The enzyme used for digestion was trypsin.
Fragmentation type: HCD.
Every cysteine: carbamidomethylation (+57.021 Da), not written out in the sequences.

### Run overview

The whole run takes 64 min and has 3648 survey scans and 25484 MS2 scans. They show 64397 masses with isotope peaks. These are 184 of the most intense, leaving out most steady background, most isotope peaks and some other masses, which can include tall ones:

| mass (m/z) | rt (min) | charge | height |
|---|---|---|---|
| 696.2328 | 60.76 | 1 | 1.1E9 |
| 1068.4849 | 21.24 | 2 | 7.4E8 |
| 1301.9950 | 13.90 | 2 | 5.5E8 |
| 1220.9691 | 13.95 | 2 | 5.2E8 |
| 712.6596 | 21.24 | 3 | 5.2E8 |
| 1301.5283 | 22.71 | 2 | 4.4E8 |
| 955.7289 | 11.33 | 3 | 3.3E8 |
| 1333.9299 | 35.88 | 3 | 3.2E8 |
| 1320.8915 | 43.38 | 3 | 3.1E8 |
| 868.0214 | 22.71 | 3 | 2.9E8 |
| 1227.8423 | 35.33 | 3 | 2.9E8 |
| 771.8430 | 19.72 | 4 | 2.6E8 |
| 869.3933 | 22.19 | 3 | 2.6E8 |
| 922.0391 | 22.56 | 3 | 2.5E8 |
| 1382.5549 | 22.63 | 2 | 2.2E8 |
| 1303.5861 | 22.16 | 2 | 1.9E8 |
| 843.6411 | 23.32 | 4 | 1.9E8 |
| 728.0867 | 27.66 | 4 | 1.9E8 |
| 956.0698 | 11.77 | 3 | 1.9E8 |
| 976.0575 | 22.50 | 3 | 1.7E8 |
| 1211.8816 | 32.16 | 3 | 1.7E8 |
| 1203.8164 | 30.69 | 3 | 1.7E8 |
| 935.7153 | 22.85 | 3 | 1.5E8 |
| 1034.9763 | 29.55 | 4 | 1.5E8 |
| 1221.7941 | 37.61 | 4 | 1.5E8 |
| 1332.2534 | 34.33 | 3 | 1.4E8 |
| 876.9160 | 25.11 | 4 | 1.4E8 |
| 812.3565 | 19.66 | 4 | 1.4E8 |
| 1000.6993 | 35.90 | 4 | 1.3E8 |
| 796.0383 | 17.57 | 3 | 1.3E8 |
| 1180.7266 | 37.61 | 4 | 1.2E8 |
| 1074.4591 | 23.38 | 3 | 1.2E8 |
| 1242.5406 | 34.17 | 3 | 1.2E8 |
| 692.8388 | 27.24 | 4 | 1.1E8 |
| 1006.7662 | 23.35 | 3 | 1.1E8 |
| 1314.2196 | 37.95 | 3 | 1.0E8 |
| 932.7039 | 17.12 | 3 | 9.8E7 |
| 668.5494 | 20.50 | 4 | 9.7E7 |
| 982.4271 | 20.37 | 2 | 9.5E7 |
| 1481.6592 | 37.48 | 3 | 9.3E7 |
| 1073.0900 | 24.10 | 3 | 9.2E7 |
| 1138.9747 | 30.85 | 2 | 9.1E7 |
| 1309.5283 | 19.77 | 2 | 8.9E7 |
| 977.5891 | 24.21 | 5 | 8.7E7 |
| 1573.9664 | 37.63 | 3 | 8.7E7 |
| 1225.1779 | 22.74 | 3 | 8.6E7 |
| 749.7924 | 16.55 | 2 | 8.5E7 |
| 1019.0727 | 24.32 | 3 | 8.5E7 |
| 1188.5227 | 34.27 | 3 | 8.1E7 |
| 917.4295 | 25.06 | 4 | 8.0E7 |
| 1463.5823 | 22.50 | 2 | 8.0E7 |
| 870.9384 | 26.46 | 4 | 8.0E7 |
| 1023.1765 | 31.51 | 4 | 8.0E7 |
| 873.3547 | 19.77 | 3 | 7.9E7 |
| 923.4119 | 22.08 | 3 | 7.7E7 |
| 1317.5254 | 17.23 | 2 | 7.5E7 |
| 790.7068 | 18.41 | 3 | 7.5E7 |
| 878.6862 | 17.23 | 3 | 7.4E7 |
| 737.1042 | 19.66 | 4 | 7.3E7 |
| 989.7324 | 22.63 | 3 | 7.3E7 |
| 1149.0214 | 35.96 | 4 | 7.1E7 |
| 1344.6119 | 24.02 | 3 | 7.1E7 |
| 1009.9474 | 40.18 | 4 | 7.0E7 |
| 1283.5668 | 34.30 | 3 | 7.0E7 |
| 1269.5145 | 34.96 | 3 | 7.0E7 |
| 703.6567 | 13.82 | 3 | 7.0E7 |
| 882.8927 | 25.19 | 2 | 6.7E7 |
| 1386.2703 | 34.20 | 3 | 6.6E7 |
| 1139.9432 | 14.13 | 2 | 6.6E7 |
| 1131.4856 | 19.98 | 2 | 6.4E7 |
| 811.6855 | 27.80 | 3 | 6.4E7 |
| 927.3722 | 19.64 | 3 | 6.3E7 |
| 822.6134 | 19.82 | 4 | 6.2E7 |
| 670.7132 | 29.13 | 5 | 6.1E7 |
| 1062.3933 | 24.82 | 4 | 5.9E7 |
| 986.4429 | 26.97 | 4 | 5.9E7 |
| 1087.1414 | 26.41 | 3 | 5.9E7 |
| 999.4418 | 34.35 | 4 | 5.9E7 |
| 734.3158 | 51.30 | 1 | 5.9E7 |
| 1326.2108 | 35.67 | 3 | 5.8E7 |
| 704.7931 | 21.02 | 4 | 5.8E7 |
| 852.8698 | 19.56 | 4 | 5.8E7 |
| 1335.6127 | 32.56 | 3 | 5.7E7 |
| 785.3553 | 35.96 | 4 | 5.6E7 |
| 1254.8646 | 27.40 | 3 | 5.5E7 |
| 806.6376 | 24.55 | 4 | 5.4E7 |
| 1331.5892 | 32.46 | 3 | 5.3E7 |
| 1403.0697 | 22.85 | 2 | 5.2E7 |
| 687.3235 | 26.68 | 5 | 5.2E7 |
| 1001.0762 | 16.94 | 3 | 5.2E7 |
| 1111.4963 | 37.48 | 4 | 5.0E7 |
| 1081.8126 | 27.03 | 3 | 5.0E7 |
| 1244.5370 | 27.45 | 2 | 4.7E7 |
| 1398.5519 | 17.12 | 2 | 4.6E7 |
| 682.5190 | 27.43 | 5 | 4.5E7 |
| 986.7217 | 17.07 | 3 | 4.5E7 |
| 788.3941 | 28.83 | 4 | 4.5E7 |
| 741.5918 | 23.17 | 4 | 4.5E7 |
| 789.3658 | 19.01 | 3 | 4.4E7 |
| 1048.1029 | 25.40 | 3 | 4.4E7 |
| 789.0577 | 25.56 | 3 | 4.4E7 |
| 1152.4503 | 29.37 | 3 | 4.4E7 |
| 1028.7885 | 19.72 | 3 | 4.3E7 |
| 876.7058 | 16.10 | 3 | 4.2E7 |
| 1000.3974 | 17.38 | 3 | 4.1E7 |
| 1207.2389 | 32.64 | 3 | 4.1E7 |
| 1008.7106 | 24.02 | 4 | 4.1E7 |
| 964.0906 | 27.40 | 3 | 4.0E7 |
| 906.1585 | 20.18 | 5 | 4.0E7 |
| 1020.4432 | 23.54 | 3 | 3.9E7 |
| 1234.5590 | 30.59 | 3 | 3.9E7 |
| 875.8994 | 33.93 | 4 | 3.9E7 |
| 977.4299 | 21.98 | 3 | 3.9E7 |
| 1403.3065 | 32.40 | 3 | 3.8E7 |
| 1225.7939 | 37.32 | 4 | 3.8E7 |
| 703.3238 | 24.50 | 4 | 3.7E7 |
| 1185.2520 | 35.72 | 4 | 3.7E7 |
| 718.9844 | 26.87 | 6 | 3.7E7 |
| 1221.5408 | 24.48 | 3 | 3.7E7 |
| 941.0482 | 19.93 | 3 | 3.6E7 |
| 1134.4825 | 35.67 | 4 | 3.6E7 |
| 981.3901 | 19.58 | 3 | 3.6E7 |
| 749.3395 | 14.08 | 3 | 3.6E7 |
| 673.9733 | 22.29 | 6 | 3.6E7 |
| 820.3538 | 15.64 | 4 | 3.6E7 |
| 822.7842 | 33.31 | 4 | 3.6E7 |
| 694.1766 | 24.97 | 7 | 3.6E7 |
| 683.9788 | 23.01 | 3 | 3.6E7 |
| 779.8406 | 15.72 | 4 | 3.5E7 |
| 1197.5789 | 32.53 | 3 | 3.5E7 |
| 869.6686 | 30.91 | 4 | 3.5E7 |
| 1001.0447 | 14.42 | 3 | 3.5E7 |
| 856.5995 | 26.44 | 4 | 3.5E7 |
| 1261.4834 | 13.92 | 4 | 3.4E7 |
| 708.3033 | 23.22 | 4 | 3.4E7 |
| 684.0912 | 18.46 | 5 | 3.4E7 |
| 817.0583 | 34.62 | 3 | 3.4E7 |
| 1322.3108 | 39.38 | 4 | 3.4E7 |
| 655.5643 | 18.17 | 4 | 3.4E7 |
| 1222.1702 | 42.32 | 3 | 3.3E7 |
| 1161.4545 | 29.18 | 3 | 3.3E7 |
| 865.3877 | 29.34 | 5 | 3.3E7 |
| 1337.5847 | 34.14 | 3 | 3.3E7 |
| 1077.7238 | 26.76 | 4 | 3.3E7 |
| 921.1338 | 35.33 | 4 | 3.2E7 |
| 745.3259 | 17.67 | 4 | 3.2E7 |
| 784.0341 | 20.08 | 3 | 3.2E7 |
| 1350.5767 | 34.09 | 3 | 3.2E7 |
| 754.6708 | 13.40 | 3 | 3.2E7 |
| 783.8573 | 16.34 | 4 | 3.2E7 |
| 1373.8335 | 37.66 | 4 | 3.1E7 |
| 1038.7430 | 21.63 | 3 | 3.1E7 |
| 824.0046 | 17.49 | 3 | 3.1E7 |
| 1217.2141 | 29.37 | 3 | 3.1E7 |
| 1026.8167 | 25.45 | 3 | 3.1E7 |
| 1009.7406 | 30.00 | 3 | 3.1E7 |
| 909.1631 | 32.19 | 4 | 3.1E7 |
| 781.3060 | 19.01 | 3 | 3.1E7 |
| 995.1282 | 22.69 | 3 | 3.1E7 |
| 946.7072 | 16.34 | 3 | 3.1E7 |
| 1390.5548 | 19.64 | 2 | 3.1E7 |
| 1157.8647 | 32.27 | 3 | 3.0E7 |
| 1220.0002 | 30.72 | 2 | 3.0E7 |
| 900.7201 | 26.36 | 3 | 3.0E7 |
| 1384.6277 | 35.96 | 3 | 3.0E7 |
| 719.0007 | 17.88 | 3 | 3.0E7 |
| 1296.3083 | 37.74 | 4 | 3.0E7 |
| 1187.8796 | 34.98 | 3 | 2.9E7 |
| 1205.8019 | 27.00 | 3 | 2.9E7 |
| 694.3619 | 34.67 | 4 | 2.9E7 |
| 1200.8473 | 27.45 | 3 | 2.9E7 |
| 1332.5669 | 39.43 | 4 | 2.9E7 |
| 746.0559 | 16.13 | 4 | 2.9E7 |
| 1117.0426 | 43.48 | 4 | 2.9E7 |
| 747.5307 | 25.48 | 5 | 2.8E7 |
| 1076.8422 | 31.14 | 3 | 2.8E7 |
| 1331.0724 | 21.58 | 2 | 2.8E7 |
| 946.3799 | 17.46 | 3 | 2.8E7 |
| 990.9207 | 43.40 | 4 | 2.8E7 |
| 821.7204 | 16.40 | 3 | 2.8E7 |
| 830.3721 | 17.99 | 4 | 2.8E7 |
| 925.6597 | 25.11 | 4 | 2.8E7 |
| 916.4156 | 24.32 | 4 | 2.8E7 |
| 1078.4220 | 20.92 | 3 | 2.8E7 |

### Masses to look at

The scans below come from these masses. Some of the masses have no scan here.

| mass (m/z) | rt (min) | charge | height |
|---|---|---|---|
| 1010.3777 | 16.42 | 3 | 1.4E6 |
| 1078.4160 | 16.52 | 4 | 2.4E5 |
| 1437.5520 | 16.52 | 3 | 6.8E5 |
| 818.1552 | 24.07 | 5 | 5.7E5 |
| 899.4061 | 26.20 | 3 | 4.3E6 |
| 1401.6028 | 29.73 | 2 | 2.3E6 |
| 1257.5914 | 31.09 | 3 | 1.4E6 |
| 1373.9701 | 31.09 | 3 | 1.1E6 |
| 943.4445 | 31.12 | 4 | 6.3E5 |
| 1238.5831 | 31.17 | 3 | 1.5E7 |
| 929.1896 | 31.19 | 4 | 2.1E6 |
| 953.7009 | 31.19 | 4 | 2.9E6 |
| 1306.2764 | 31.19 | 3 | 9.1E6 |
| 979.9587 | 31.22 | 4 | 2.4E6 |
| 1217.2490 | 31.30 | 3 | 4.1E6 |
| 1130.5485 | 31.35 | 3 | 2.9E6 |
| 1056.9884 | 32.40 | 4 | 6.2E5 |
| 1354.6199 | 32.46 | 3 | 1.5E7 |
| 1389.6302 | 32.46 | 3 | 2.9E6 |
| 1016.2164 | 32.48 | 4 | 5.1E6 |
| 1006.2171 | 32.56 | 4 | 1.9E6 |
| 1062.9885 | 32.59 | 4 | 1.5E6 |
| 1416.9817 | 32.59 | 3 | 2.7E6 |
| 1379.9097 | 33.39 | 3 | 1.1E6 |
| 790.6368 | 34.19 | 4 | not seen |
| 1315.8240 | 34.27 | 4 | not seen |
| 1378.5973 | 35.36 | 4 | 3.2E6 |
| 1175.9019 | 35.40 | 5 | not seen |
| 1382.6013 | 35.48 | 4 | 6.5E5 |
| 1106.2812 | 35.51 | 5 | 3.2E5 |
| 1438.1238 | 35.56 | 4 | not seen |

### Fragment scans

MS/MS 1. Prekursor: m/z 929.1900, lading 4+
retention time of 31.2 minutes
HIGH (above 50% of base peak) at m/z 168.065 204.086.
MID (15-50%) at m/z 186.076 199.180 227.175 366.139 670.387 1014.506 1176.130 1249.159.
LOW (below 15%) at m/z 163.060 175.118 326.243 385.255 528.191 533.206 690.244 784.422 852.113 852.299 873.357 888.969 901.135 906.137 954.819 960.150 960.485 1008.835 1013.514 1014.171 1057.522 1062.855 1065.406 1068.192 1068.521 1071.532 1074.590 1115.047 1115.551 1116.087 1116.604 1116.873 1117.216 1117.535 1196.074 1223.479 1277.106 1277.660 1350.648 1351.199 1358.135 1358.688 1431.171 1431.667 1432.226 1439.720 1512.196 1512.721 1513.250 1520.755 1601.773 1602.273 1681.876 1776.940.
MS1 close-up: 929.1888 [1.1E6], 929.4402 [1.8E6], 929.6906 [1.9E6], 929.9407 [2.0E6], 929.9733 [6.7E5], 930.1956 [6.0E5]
What each peak is: y1 +R at 175.118, y3 +PL at 385.255, y6 +PTS at 670.387, b2 +II at 227.175, b3 +V at 326.243, a2 at 199.180, ox HexNAc-2H2O at 168.065, ox HexNAc-H2O at 186.076, ox HexNAc at 204.086, ox HexHexNAc at 366.139, ox Hex2HexNAc at 528.191, Y1 3+ at 784.422, Y2 3+ at 852.113, Y3 3+ at 906.137, Y4 3+ at 960.150, Y5 3+ at 1014.171, Y0 2+ at 1074.590, Y1 2+ at 1176.130, Y1+Fuc 2+ at 1249.159, Y2 2+ at 1277.660, Y3 2+ at 1358.688, Y4 2+ at 1439.720, Y5 2+ at 1520.755, Y4 3+ iso1 at 960.485, Y5 3+ iso1 at 1014.506
ID: IIVPLNNREN[+1565.5601]ISDPTSPLR (90%)

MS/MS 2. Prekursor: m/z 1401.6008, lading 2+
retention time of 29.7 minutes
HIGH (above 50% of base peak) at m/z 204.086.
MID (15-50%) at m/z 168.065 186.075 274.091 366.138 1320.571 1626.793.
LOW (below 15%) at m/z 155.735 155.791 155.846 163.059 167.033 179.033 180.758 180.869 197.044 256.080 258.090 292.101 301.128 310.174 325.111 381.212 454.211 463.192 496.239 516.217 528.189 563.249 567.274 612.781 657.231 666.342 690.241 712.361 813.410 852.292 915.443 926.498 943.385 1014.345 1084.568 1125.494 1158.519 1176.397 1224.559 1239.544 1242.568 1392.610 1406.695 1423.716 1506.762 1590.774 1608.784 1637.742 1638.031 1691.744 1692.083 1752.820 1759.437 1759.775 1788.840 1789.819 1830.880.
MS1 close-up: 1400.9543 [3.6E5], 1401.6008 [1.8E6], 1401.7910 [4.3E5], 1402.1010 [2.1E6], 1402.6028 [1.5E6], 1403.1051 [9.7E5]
What each peak is: y2 +YK at 310.174, y3 +A at 381.212, y4 +D at 496.239, y5 +A at 567.274, y6 +V at 666.342, y7 +F at 813.410, y8 +L at 926.498, y10 +GT at 1084.568, ox HexNAc-2H2O at 168.065, ox HexNAc-H2O at 186.075, ox HexNAc at 204.086, ox HexHexNAc at 366.138, ox Hex2HexNAc at 528.189, Y0 2+ at 712.361, Y2 2+ at 915.443, Y5 2+ at 1158.519, Y0 at 1423.716, Y1 at 1626.793
ID: AGPNGTLFVADAYK carrying about 1378 Da of N-glycan of unsettled composition (90%)

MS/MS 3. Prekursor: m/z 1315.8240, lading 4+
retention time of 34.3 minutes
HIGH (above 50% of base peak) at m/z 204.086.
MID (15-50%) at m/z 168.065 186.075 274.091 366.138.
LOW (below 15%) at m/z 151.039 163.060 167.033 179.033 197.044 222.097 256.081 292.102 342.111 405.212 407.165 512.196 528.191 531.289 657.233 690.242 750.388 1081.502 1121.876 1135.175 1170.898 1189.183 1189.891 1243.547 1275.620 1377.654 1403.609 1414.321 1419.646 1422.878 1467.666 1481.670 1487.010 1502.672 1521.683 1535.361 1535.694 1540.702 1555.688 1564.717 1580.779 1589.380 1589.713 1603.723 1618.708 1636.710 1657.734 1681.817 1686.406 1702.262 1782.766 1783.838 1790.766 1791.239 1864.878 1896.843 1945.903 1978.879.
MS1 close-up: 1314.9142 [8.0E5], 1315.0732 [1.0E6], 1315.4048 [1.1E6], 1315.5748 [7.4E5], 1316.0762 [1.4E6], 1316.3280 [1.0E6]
What each peak is: none made
ID: unknown

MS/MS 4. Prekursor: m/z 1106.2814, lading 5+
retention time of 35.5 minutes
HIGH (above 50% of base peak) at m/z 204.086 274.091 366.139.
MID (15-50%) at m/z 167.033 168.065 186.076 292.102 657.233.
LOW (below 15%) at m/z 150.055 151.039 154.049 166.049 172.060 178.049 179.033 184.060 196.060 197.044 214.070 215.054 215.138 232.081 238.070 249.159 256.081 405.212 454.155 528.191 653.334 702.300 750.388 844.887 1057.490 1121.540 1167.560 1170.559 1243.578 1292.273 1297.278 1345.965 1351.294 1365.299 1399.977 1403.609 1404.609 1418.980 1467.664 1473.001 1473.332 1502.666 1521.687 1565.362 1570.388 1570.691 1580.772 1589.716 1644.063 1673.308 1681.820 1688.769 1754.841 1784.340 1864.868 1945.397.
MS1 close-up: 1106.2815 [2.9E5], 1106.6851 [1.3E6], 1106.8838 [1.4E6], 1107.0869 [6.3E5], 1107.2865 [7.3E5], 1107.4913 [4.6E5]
What each peak is: y6 at 653.334, y7 +P at 750.388, y9 +FC at 1057.490, y13 at 1403.609, y13 2+ at 702.300, y14 +V at 1502.666, y16 +SV at 1688.769, y16 2+ at 844.887, b3 +YIQ at 405.212, a2 at 249.159, ox HexNAc-2H2O at 168.065, ox HexNAc-H2O at 186.076, ox HexNAc at 204.086, ox NeuAc-H2O at 274.091, ox NeuAc at 292.102, ox HexHexNAc at 366.139, ox Hex2HexNAc at 528.191, ox HexHexNAcNeuAc at 657.233, Y1 3+ at 1121.540, Y4 3+ at 1297.278, Y5 3+ at 1351.294, Y1 2+ at 1681.820, Y1+Fuc 2+ at 1754.841, Y4 2+ at 1945.397, y13 iso1 at 1404.609
ID: YIQVVYLHNNNISVVGSSDFCPPGHNTK carrying about 2368 Da of N-glycan of unsettled composition (90%)

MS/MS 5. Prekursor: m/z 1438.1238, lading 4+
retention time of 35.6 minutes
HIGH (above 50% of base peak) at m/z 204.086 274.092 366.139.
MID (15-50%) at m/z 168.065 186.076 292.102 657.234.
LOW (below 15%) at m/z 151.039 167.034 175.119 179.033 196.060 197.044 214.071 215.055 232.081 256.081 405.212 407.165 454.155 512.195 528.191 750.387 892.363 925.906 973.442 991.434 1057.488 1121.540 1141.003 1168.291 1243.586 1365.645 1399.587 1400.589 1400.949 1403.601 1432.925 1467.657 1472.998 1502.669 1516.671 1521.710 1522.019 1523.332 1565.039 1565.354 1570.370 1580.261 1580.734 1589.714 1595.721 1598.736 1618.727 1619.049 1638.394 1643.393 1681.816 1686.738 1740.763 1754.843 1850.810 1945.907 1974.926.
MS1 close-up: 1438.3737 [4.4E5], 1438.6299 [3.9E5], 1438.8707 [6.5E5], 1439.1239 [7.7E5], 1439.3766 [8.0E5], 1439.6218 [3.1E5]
What each peak is: y7 at 750.387, y9 +FC at 1057.488, y13 at 1403.601, y14 +V at 1502.669, b3 +YIQ at 405.212, ox HexNAc-2H2O at 168.065, ox HexNAc-H2O at 186.076, ox HexNAc at 204.086, ox HexHexNAc at 366.139, ox HexHexNAcFuc at 512.195, ox Hex2HexNAc at 528.191, Y1 3+ at 1121.540, Y0 2+ at 1580.261, Y1 2+ at 1681.816, Y1+Fuc 2+ at 1754.843
ID: YIQVVYLHNNNISVVGSSDFCPPGHNTK with an N-glycan of about 2588 Da, composition not settled, taking the precursor as the M+2 isotope peak (90%)

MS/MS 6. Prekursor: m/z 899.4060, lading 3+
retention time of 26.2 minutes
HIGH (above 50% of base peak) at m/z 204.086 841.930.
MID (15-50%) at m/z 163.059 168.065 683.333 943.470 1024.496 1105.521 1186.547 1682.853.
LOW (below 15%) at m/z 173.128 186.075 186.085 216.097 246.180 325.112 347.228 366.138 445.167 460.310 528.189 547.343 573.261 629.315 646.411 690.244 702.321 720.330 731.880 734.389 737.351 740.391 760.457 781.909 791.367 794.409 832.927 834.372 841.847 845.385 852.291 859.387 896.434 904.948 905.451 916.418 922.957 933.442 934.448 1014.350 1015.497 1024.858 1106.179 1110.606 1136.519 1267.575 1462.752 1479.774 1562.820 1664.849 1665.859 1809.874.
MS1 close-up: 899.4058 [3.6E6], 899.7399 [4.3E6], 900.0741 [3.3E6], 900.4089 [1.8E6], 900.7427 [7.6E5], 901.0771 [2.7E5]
What each peak is: y2 +VK at 246.180, y3 +T at 347.228, y4 +L at 460.310, y5 +S at 547.343, y6 +V at 646.411, y7 +N at 760.457, b2 +SQ at 216.097, b4 +ND at 445.167, b5 +K at 573.261, b6 +F at 720.330, b7 +N at 834.372, b8 +V at 933.442, b6-H2O at 702.321, b8-NH3 at 916.418, a8 at 905.451, ox HexNAc-2H2O at 168.065, ox HexNAc-H2O at 186.075, ox HexNAc at 204.086, ox HexHexNAc at 366.138, ox Hex2HexNAc at 528.189, Y2 3+ at 629.315, Y3 3+ at 683.333, Y4 3+ at 737.351, Y0 2+ at 740.391, Y5 3+ at 791.367, Y1 2+ at 841.930, Y2 2+ at 943.470, Y3 2+ at 1024.496, Y4 2+ at 1105.521, Y5 2+ at 1186.547, Y0 at 1479.774, Y1 at 1682.853, b8 iso1 at 934.448
ID: SQNDKFN[+1216.4229]VSLTVK (90%)

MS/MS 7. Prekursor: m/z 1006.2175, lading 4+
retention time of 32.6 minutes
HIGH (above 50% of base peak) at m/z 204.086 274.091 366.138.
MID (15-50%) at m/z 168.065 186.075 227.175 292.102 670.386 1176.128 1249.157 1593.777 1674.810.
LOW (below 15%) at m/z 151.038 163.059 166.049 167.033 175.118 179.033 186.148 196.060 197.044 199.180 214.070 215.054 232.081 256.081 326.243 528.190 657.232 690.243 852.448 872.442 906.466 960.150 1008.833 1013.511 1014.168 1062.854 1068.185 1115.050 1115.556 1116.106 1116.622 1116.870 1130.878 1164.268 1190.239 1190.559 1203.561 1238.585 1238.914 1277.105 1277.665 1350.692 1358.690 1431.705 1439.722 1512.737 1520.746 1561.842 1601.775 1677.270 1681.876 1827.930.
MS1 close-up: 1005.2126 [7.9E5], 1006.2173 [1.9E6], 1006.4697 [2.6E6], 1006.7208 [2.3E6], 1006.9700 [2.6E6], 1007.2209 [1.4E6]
What each peak is: y1 +R at 175.118, y6 at 670.386, y8 +SD at 872.442, b2 +II at 227.175, b3 +V at 326.243, a2 at 199.180, ox HexNAc-2H2O at 168.065, ox HexNAc-H2O at 186.075, ox HexNAc at 204.086, ox HexHexNAc at 366.138, ox Hex2HexNAc at 528.190, Y4 3+ at 960.150, Y5 3+ at 1014.168, Y1 2+ at 1176.128, Y1+Fuc 2+ at 1249.157, Y2 2+ at 1277.665, Y2+Fuc 2+ at 1350.692, Y3 2+ at 1358.690, Y4 2+ at 1439.722, Y5 2+ at 1520.746
ID: IIVPLNNRENISDPTSPLR with an N-glycan of about 1874 Da, composition not settled (90%)

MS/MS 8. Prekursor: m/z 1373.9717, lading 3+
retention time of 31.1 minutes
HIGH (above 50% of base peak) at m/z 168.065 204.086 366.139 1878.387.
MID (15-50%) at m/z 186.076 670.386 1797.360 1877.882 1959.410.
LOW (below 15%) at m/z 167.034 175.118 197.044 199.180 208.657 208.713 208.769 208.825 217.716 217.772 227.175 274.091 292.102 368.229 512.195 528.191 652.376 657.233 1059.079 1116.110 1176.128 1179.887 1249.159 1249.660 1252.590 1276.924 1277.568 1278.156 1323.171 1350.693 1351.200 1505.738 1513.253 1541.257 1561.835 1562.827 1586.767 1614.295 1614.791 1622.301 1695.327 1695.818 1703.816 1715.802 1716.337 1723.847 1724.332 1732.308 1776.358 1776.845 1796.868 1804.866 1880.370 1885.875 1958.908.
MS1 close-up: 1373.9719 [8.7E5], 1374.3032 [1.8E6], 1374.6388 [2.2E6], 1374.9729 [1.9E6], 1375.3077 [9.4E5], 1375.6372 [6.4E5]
What each peak is: none made
ID: unknown

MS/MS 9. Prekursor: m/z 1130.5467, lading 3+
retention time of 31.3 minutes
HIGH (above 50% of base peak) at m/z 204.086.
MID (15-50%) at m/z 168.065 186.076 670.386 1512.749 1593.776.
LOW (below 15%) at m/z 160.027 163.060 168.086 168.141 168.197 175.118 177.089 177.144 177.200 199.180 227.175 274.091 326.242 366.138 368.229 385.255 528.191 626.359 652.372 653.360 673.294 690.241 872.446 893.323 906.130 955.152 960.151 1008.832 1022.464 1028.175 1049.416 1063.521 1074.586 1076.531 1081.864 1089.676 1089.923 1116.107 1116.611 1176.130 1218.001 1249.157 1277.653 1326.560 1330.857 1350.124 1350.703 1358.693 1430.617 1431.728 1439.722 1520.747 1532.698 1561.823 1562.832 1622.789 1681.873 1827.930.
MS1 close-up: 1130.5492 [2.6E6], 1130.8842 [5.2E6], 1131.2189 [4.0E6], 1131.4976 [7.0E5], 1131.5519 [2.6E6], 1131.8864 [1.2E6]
What each peak is: y1 +R at 175.118, y3 +PL at 385.255, y6 +PTS at 670.386, y8 +SD at 872.446, b2 +II at 227.175, b3 +V at 326.242, y3-NH3 at 368.229, y6-H2O at 652.372, y6-NH3 at 653.360, a2 at 199.180, ox HexNAc-2H2O at 168.065, ox HexNAc-H2O at 186.076, ox HexNAc at 204.086, ox HexHexNAc at 366.138, ox Hex2HexNAc at 528.191, Y3 3+ at 906.130, Y4 3+ at 960.151, Y0 2+ at 1074.586, Y1 2+ at 1176.130, Y1+Fuc 2+ at 1249.157, Y2+Fuc 2+ at 1350.703, Y3 2+ at 1358.693, Y4 2+ at 1439.722, Y5 2+ at 1520.747
ID: IIVPLNNREN[+1241.4545]ISDPTSPLR (90%)

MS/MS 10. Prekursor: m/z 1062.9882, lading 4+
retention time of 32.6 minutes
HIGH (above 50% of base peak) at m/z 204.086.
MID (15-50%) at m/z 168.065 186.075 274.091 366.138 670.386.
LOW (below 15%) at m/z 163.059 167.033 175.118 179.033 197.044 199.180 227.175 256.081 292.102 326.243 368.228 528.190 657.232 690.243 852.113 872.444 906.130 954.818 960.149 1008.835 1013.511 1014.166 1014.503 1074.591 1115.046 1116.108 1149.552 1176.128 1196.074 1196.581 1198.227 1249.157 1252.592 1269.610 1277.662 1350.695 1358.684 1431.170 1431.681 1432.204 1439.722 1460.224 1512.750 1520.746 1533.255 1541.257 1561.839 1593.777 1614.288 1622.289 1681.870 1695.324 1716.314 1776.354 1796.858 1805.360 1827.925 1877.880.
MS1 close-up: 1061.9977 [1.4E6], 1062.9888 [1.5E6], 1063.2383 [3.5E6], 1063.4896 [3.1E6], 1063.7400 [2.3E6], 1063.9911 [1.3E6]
What each peak is: y1 +R at 175.118, y6 at 670.386, y8 +SD at 872.444, b2 +II at 227.175, b3 +V at 326.243, y3-NH3 at 368.228, a2 at 199.180, ox HexNAc-2H2O at 168.065, ox HexNAc-H2O at 186.075, ox HexNAc at 204.086, ox NeuAc-H2O at 274.091, ox NeuAc at 292.102, ox HexHexNAc at 366.138, ox Hex2HexNAc at 528.190, ox HexHexNAcNeuAc at 657.232, Y2 3+ at 852.113, Y3 3+ at 906.130, Y4 3+ at 960.149, Y5 3+ at 1014.166, Y0 2+ at 1074.591, Y1 2+ at 1176.128, Y1+Fuc 2+ at 1249.157, Y2 2+ at 1277.662, Y2+Fuc 2+ at 1350.695, Y3 2+ at 1358.684, Y4 2+ at 1439.722, Y5 2+ at 1520.746, Y5 3+ iso1 at 1014.503
ID: IIVPLNNREN[+2100.7615]ISDPTSPLR (90%)

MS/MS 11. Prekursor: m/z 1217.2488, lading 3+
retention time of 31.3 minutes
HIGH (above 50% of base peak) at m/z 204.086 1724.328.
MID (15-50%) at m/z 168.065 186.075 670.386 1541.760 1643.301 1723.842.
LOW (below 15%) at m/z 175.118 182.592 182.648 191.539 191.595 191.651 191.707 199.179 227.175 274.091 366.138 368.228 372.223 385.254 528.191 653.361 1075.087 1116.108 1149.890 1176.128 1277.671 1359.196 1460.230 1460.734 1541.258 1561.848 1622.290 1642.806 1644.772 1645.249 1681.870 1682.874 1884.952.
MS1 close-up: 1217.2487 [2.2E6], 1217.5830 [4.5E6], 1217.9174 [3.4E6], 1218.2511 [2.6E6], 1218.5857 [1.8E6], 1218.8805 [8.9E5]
What each peak is: y1 +R at 175.118, y3 +PL at 385.254, y6 +PTS at 670.386, b2 +II at 227.175, y3-NH3 at 368.228, y6-NH3 at 653.361, a2 at 199.179, ox HexNAc-2H2O at 168.065, ox HexNAc-H2O at 186.075, ox HexNAc at 204.086, ox HexHexNAc at 366.138, ox Hex2HexNAc at 528.191, Y1 2+ at 1176.128, Y2 2+ at 1277.671
ID: IIVPLNNREN[+1501.5553]ISDPTSPLR (90%)

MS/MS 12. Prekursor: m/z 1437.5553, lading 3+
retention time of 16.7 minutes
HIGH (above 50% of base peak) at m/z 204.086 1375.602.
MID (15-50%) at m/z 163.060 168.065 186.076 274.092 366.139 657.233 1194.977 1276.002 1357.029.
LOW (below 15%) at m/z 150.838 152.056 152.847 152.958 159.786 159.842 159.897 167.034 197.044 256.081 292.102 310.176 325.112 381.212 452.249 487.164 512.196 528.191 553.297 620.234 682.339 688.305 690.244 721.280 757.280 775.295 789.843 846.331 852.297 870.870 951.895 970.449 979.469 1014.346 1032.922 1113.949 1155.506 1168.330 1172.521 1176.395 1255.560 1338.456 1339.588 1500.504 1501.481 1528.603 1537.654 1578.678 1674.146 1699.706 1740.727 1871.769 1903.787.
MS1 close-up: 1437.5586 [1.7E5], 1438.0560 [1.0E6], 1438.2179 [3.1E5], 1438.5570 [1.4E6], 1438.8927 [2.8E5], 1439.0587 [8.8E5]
What each peak is: y2 +YK at 310.176, y3 +A at 381.212, y4 +A at 452.249, y5 +T at 553.297, y6 +E at 682.339, y9 +SSN at 970.449, b6 at 620.234, b7 +T at 721.280, b8-NH3 at 775.295, b9-NH3 at 846.331, ox HexNAc-2H2O at 168.065, ox HexNAc-H2O at 186.076, ox HexNAc at 204.086, ox NeuAc-H2O at 274.092, ox NeuAc at 292.102, ox HexHexNAc at 366.139, ox Hex2HexNAc at 528.191, ox HexHexNAcNeuAc at 657.233, Y1 2+ at 688.305, Y2 2+ at 789.843, Y3 2+ at 870.870, Y4 2+ at 951.895, Y5 2+ at 1032.922, Y0 at 1172.521, Y1 at 1375.602, Y2 at 1578.678, Y3 at 1740.727
ID: AMSSNETAAYK, glycosylated (about 3138 Da of glycan, composition uncertain) (90%)

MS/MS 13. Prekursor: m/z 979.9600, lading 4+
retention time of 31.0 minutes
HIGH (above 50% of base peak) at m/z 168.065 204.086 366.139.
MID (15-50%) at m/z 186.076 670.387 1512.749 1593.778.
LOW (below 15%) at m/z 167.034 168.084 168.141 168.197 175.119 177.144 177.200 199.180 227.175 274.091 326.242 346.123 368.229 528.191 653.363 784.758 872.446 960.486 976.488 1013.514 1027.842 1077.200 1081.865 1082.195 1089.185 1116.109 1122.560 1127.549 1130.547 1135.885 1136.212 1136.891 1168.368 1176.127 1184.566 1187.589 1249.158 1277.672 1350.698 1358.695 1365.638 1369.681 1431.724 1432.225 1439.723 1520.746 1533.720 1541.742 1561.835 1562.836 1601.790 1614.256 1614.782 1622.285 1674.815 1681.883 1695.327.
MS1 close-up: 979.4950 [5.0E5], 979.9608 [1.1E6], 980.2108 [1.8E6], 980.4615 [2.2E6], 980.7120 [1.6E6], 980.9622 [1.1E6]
What each peak is: y1 +R at 175.119, y6 at 670.387, y8 +SD at 872.446, b2 +II at 227.175, b3 +V at 326.242, y3-NH3 at 368.229, y6-NH3 at 653.363, a2 at 199.180, ox HexNAc-2H2O at 168.065, ox HexNAc-H2O at 186.076, ox HexNAc at 204.086, ox HexHexNAc at 366.139, ox Hex2HexNAc at 528.191, Y1 2+ at 1176.127, Y1+Fuc 2+ at 1249.158, Y2 2+ at 1277.672, Y2+Fuc 2+ at 1350.698, Y3 2+ at 1358.695, Y4 2+ at 1439.723, Y5 2+ at 1520.746
ID: IIVPLNNREN[+1768.6395]ISDPTSPLR (90%)

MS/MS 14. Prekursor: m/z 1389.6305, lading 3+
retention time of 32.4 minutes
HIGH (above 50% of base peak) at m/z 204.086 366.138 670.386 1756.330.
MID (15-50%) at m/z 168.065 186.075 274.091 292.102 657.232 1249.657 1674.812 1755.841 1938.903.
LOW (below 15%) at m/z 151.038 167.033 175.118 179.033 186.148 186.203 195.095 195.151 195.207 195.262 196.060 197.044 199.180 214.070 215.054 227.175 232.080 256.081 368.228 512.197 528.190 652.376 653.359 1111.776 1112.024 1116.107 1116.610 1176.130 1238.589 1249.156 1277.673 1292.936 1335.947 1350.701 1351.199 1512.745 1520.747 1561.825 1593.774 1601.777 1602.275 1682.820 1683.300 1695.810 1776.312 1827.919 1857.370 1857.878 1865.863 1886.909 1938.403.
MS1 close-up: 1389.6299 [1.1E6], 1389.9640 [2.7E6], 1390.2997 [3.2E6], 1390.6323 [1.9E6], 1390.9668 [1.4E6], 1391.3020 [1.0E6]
What each peak is: none made
ID: no reliable match

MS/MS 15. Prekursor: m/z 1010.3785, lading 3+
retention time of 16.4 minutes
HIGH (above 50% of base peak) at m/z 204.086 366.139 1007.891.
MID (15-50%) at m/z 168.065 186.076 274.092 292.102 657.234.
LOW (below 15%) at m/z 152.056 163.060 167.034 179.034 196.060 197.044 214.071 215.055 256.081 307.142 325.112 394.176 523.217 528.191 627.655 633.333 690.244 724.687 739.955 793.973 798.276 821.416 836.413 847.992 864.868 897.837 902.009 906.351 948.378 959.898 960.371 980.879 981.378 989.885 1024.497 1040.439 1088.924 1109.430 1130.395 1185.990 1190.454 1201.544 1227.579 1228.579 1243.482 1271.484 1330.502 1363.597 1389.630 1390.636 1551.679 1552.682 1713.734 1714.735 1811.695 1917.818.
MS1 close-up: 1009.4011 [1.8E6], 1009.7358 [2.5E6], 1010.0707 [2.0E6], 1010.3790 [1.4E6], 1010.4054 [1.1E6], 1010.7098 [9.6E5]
What each peak is: y2 +CK at 307.142, y3 +S at 394.176, y4 +E at 523.217, y6 +CD at 798.276, y9 +CTA at 1130.395, y10 +I at 1243.482, y11 +S at 1330.502, y11-NH3 2+ at 657.234, b11-H2O at 1271.484, ox HexNAc-2H2O at 168.065, ox HexNAc-H2O at 186.076, ox HexNAc at 204.086, ox HexHexNAc at 366.139, ox Hex2HexNAc at 528.191, Y2 3+ at 739.955, Y3 3+ at 793.973, Y4 3+ at 847.992, Y5 3+ at 902.009, Y0 2+ at 906.351, Y1 2+ at 1007.891, Y2 2+ at 1109.430, Y3 2+ at 1190.454, Y0 at 1811.695
ID: NETHSICTACDESCK plus an N-glycan near 1216 Da; its composition is open, taking the precursor as the M+1 isotope peak (90%)

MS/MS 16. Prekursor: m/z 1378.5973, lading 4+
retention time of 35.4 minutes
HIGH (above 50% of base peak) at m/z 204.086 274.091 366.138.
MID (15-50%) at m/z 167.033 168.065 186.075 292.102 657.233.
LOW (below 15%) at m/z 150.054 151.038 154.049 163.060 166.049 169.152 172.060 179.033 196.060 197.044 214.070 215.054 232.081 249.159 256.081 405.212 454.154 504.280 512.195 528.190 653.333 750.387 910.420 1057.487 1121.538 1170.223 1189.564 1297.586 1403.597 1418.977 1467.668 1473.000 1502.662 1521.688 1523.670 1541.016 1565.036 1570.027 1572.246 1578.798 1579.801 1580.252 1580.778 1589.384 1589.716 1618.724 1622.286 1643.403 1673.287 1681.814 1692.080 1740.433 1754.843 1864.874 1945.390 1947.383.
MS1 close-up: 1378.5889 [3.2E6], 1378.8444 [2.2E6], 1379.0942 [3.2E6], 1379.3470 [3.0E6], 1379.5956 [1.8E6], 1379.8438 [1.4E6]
What each peak is: y6 at 653.333, y7 +P at 750.387, y8 +C at 910.420, y9 +F at 1057.487, y13 at 1403.597, y14 +V at 1502.662, b3 +YIQ at 405.212, b4 +V at 504.280, a2 at 249.159, ox HexNAc-2H2O at 168.065, ox HexNAc-H2O at 186.075, ox HexNAc at 204.086, ox NeuAc-H2O at 274.091, ox NeuAc at 292.102, ox HexHexNAc at 366.138, ox HexHexNAcFuc at 512.195, ox Hex2HexNAc at 528.190, ox HexHexNAcNeuAc at 657.233, Y1 3+ at 1121.538, Y1+Fuc 3+ at 1170.223, Y0 2+ at 1580.252, Y1 2+ at 1681.814, Y1+Fuc 2+ at 1754.843, Y4 2+ at 1945.390
ID: YIQVVYLHNNN[+2350.8304]ISVVGSSDFCPPGHNTK picked at isotope +1 (90%)

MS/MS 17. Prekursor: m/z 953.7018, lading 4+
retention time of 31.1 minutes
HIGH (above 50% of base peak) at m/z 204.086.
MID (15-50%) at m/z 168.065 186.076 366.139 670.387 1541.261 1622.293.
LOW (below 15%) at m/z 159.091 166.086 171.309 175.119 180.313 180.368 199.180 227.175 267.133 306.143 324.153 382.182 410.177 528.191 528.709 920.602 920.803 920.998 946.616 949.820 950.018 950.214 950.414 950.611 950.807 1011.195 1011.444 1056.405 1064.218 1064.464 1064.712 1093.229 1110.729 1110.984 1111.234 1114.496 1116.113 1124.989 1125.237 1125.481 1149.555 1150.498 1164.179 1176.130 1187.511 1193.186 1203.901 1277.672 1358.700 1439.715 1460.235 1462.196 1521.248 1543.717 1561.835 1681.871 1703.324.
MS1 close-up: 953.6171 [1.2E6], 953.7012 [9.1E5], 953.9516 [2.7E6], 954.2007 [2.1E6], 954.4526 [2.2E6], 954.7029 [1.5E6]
What each peak is: none made
ID: none found

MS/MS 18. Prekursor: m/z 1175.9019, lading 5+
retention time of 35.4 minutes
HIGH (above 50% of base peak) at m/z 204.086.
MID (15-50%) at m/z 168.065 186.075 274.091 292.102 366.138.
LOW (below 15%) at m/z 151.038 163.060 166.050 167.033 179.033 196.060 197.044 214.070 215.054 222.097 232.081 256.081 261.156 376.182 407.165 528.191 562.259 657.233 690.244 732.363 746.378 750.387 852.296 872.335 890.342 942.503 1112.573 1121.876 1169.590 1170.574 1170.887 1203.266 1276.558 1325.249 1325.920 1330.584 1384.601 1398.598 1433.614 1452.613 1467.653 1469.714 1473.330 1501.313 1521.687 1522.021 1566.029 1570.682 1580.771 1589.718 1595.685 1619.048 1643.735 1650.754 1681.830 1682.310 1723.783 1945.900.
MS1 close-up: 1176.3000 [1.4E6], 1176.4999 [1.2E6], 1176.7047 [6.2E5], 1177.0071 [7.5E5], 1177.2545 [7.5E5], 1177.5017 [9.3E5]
What each peak is: none made
ID: not identified

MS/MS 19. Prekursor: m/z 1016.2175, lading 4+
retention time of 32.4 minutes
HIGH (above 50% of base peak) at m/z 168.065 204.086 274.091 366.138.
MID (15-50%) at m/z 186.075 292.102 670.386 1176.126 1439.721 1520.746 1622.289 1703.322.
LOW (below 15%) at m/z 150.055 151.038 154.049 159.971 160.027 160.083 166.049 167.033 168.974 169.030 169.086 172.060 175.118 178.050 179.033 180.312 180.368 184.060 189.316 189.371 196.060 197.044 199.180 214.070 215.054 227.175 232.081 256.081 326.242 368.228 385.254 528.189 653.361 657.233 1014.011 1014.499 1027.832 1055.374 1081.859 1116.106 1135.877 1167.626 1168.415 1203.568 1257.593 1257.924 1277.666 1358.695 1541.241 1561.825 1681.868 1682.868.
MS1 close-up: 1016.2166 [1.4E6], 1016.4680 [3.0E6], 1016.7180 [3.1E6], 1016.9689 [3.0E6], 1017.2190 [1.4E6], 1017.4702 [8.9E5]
What each peak is: y1 +R at 175.118, y3 +PL at 385.254, y6 +PTS at 670.386, b2 +II at 227.175, b3 +V at 326.242, y3-NH3 at 368.228, y6-NH3 at 653.361, a2 at 199.180, ox HexNAc-2H2O at 168.065, ox HexNAc-H2O at 186.075, ox HexNAc at 204.086, ox NeuAc-H2O at 274.091, ox NeuAc at 292.102, ox HexHexNAc at 366.138, ox Hex2HexNAc at 528.189, ox HexHexNAcNeuAc at 657.233, Y1 2+ at 1176.126, Y2 2+ at 1277.666, Y3 2+ at 1358.695, Y4 2+ at 1439.721, Y5 2+ at 1520.746
ID: IIVPLNNREN[+1913.6770]ISDPTSPLR (90%)

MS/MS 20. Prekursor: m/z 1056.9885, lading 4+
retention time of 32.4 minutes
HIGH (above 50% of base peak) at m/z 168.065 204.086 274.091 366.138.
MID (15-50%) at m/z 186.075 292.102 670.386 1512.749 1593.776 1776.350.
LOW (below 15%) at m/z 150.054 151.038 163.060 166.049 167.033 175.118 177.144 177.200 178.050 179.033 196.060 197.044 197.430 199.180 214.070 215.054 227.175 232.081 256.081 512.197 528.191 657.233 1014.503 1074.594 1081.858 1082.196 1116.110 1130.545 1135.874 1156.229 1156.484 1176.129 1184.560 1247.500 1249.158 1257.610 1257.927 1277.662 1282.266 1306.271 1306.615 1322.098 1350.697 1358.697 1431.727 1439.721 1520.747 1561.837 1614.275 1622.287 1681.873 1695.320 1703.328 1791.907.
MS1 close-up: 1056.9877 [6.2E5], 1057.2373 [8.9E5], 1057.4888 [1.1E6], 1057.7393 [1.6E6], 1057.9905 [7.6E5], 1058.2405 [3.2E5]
What each peak is: none made
ID: no confident match

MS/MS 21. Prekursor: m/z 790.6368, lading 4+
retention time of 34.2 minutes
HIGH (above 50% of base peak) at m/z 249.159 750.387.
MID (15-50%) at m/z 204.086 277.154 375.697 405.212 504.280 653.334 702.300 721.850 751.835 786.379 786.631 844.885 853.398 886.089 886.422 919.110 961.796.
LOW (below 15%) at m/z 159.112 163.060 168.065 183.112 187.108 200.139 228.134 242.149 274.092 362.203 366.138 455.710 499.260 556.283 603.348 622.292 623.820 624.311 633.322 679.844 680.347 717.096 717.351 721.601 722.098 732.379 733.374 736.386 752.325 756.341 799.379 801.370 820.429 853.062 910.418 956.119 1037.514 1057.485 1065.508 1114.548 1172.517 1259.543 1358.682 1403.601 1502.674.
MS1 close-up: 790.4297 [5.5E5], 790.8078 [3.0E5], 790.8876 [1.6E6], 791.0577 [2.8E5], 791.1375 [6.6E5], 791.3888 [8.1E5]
What each peak is: y3 +NTK at 362.203, y4 +H at 499.260, y5 +G at 556.283, y6 +P at 653.334, y7 +P at 750.387, y7 2+ at 375.697, y8 +C at 910.418, y8 2+ at 455.710, y9 +F at 1057.485, y10 +D at 1172.517, y11 +S at 1259.543, y13 +GS at 1403.601, y13 2+ at 702.300, y14 +V at 1502.674, y14 2+ at 751.835, y15 2+ +V at 801.370, y16 2+ +S at 844.885, y23 3+ at 853.062, y24 3+ +V at 886.089, y25 3+ +V at 919.110, y26 3+ +Q at 961.796, y26 4+ at 721.601, b2 +YI at 277.154, b3 +Q at 405.212, b4 +V at 504.280, b5 +V at 603.348, b11 at 1358.682, b11 2+ at 679.844, b12 2+ +I at 736.386, y7-H2O at 732.379, b14-H2O 2+ at 820.429, a2 at 249.159, precursor-NH3 4+ at 786.379, SV-CO internal at 159.112, SV internal at 187.108, QV-CO internal at 200.139, QV internal at 228.134, IQ internal at 242.149, b11 2+ iso1 at 680.347, y26 4+ iso1 at 721.850, y26 4+ iso2 at 722.098, precursor-NH3 4+ iso1 at 786.631, y23 3+ iso1 at 853.398, y24 3+ iso1 at 886.422
ID: YIQVVYLHNNNISVVGSSDFCPPGHNTK (99%)

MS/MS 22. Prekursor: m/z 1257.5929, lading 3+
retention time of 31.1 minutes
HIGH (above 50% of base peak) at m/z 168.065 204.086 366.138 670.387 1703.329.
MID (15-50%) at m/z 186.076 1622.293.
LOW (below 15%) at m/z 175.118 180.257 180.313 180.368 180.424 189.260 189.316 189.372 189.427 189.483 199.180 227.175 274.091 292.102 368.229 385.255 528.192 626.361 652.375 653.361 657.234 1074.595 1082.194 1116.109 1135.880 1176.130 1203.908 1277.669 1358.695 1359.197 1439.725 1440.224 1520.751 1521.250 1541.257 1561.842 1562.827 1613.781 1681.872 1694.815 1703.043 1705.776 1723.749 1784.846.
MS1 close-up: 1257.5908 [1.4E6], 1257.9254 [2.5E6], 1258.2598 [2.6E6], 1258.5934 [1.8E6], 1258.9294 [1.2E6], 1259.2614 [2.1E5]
What each peak is: y1 +R at 175.118, y3 +PL at 385.255, y6 +PTS at 670.387, b2 +II at 227.175, y3-NH3 at 368.229, y6-H2O at 652.375, y6-NH3 at 653.361, a2 at 199.180, ox HexNAc-2H2O at 168.065, ox HexNAc-H2O at 186.076, ox HexNAc at 204.086, ox HexHexNAc at 366.138, ox Hex2HexNAc at 528.192, Y0 2+ at 1074.595, Y1 2+ at 1176.130, Y2 2+ at 1277.669, Y3 2+ at 1358.695, Y4 2+ at 1439.725, Y5 2+ at 1520.751, Y3 2+ iso1 at 1359.197, Y4 2+ iso1 at 1440.224, Y5 2+ iso1 at 1521.250
ID: IIVPLNNRENISDPTSPLR carrying about 1623 Da of N-glycan of unsettled composition (90%)

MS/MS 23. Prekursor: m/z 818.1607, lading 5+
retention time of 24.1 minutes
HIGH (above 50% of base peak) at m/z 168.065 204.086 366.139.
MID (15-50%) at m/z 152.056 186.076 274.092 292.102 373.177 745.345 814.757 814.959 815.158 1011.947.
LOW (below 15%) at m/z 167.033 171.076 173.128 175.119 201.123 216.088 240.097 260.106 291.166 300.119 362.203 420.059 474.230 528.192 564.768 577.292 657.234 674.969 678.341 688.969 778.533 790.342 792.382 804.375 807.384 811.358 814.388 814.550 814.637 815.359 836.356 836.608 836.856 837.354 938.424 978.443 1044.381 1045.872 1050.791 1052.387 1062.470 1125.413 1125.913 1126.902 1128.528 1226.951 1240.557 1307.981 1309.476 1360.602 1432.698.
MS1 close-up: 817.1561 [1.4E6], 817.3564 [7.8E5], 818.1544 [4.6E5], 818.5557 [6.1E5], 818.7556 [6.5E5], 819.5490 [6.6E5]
What each peak is: y3 +GSK at 291.166, y4 +A at 362.203, y6 +SQ at 577.292, y7 +T at 678.341, y8 +E at 807.384, y9 +M at 938.424, y19 2+ at 1011.947, y19 3+ at 674.969, y20 2+ +T at 1062.470, b2 +MQ at 260.106, b13 2+ at 790.342, precursor-NH3 5+ at 814.757, precursor-NH3 5+ iso1 at 814.959, precursor-NH3 5+ iso2 at 815.158, precursor-NH3 5+ iso3 at 815.359
ID: MQVDQEEPHVEEQQQQTPAENKAESEEMETSQAGSK (90%)

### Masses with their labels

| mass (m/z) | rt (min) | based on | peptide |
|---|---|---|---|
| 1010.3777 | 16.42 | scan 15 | NETHSICTACDESCK plus an N-glycan near 1216 Da; its composition is open, taking the precursor as the M+1 isotope peak |
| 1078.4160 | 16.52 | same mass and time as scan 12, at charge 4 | AMSSNETAAYK carrying about 3138 Da of N-glycan of unsettled composition |
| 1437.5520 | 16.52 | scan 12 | AMSSNETAAYK carrying about 3138 Da of N-glycan of unsettled composition |
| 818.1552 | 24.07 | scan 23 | MQVDQEEPHVEEQQQQTPAENKAESEEMETSQAGSK |
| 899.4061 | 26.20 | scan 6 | SQNDKFN[+1216.4229]VSLTVK |
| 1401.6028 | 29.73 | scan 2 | AGPNGTLFVADAYK plus an N-glycan near 1378 Da; its composition is open |
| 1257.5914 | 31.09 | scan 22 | IIVPLNNRENISDPTSPLR with an N-glycan of about 1623 Da, composition not settled |
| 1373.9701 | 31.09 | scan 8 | unknown |
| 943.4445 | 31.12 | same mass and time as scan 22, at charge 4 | IIVPLNNRENISDPTSPLR plus an N-glycan near 1623 Da; its composition is open |
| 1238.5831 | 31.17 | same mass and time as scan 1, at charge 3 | IIVPLNNREN[+1565.5601]ISDPTSPLR |
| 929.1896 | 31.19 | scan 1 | IIVPLNNREN[+1565.5601]ISDPTSPLR |
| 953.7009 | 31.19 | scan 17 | unknown |
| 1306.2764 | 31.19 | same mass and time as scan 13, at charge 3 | IIVPLNNREN[+1768.6395]ISDPTSPLR |
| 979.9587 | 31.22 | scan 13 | IIVPLNNREN[+1768.6395]ISDPTSPLR |
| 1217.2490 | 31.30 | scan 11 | IIVPLNNREN[+1501.5553]ISDPTSPLR |
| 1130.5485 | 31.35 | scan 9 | IIVPLNNREN[+1241.4545]ISDPTSPLR |
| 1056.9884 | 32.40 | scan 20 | unknown |
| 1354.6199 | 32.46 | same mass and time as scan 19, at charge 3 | IIVPLNNREN[+1913.6770]ISDPTSPLR |
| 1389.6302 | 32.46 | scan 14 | unknown |
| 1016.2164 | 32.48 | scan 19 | IIVPLNNREN[+1913.6770]ISDPTSPLR |
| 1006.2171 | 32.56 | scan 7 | IIVPLNNRENISDPTSPLR carrying about 1874 Da of N-glycan of unsettled composition |
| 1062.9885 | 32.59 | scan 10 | IIVPLNNREN[+2100.7615]ISDPTSPLR |
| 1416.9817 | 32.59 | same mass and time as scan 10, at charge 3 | IIVPLNNREN[+2100.7615]ISDPTSPLR |
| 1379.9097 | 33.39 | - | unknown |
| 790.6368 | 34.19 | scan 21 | YIQVVYLHNNNISVVGSSDFCPPGHNTK |
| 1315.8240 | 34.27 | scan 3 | unknown |
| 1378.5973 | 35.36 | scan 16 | YIQVVYLHNNN[+2350.8304]ISVVGSSDFCPPGHNTK picked at isotope +1 |
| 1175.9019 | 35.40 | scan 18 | unknown |
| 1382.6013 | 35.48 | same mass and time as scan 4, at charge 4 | YIQVVYLHNNNISVVGSSDFCPPGHNTK carrying about 2368 Da of N-glycan of unsettled composition |
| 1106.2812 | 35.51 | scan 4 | YIQVVYLHNNNISVVGSSDFCPPGHNTK, glycosylated (about 2368 Da of glycan, composition uncertain) |
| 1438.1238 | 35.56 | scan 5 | YIQVVYLHNNNISVVGSSDFCPPGHNTK plus an N-glycan near 2588 Da; its composition is open, taking the precursor as the M+2 isotope peak |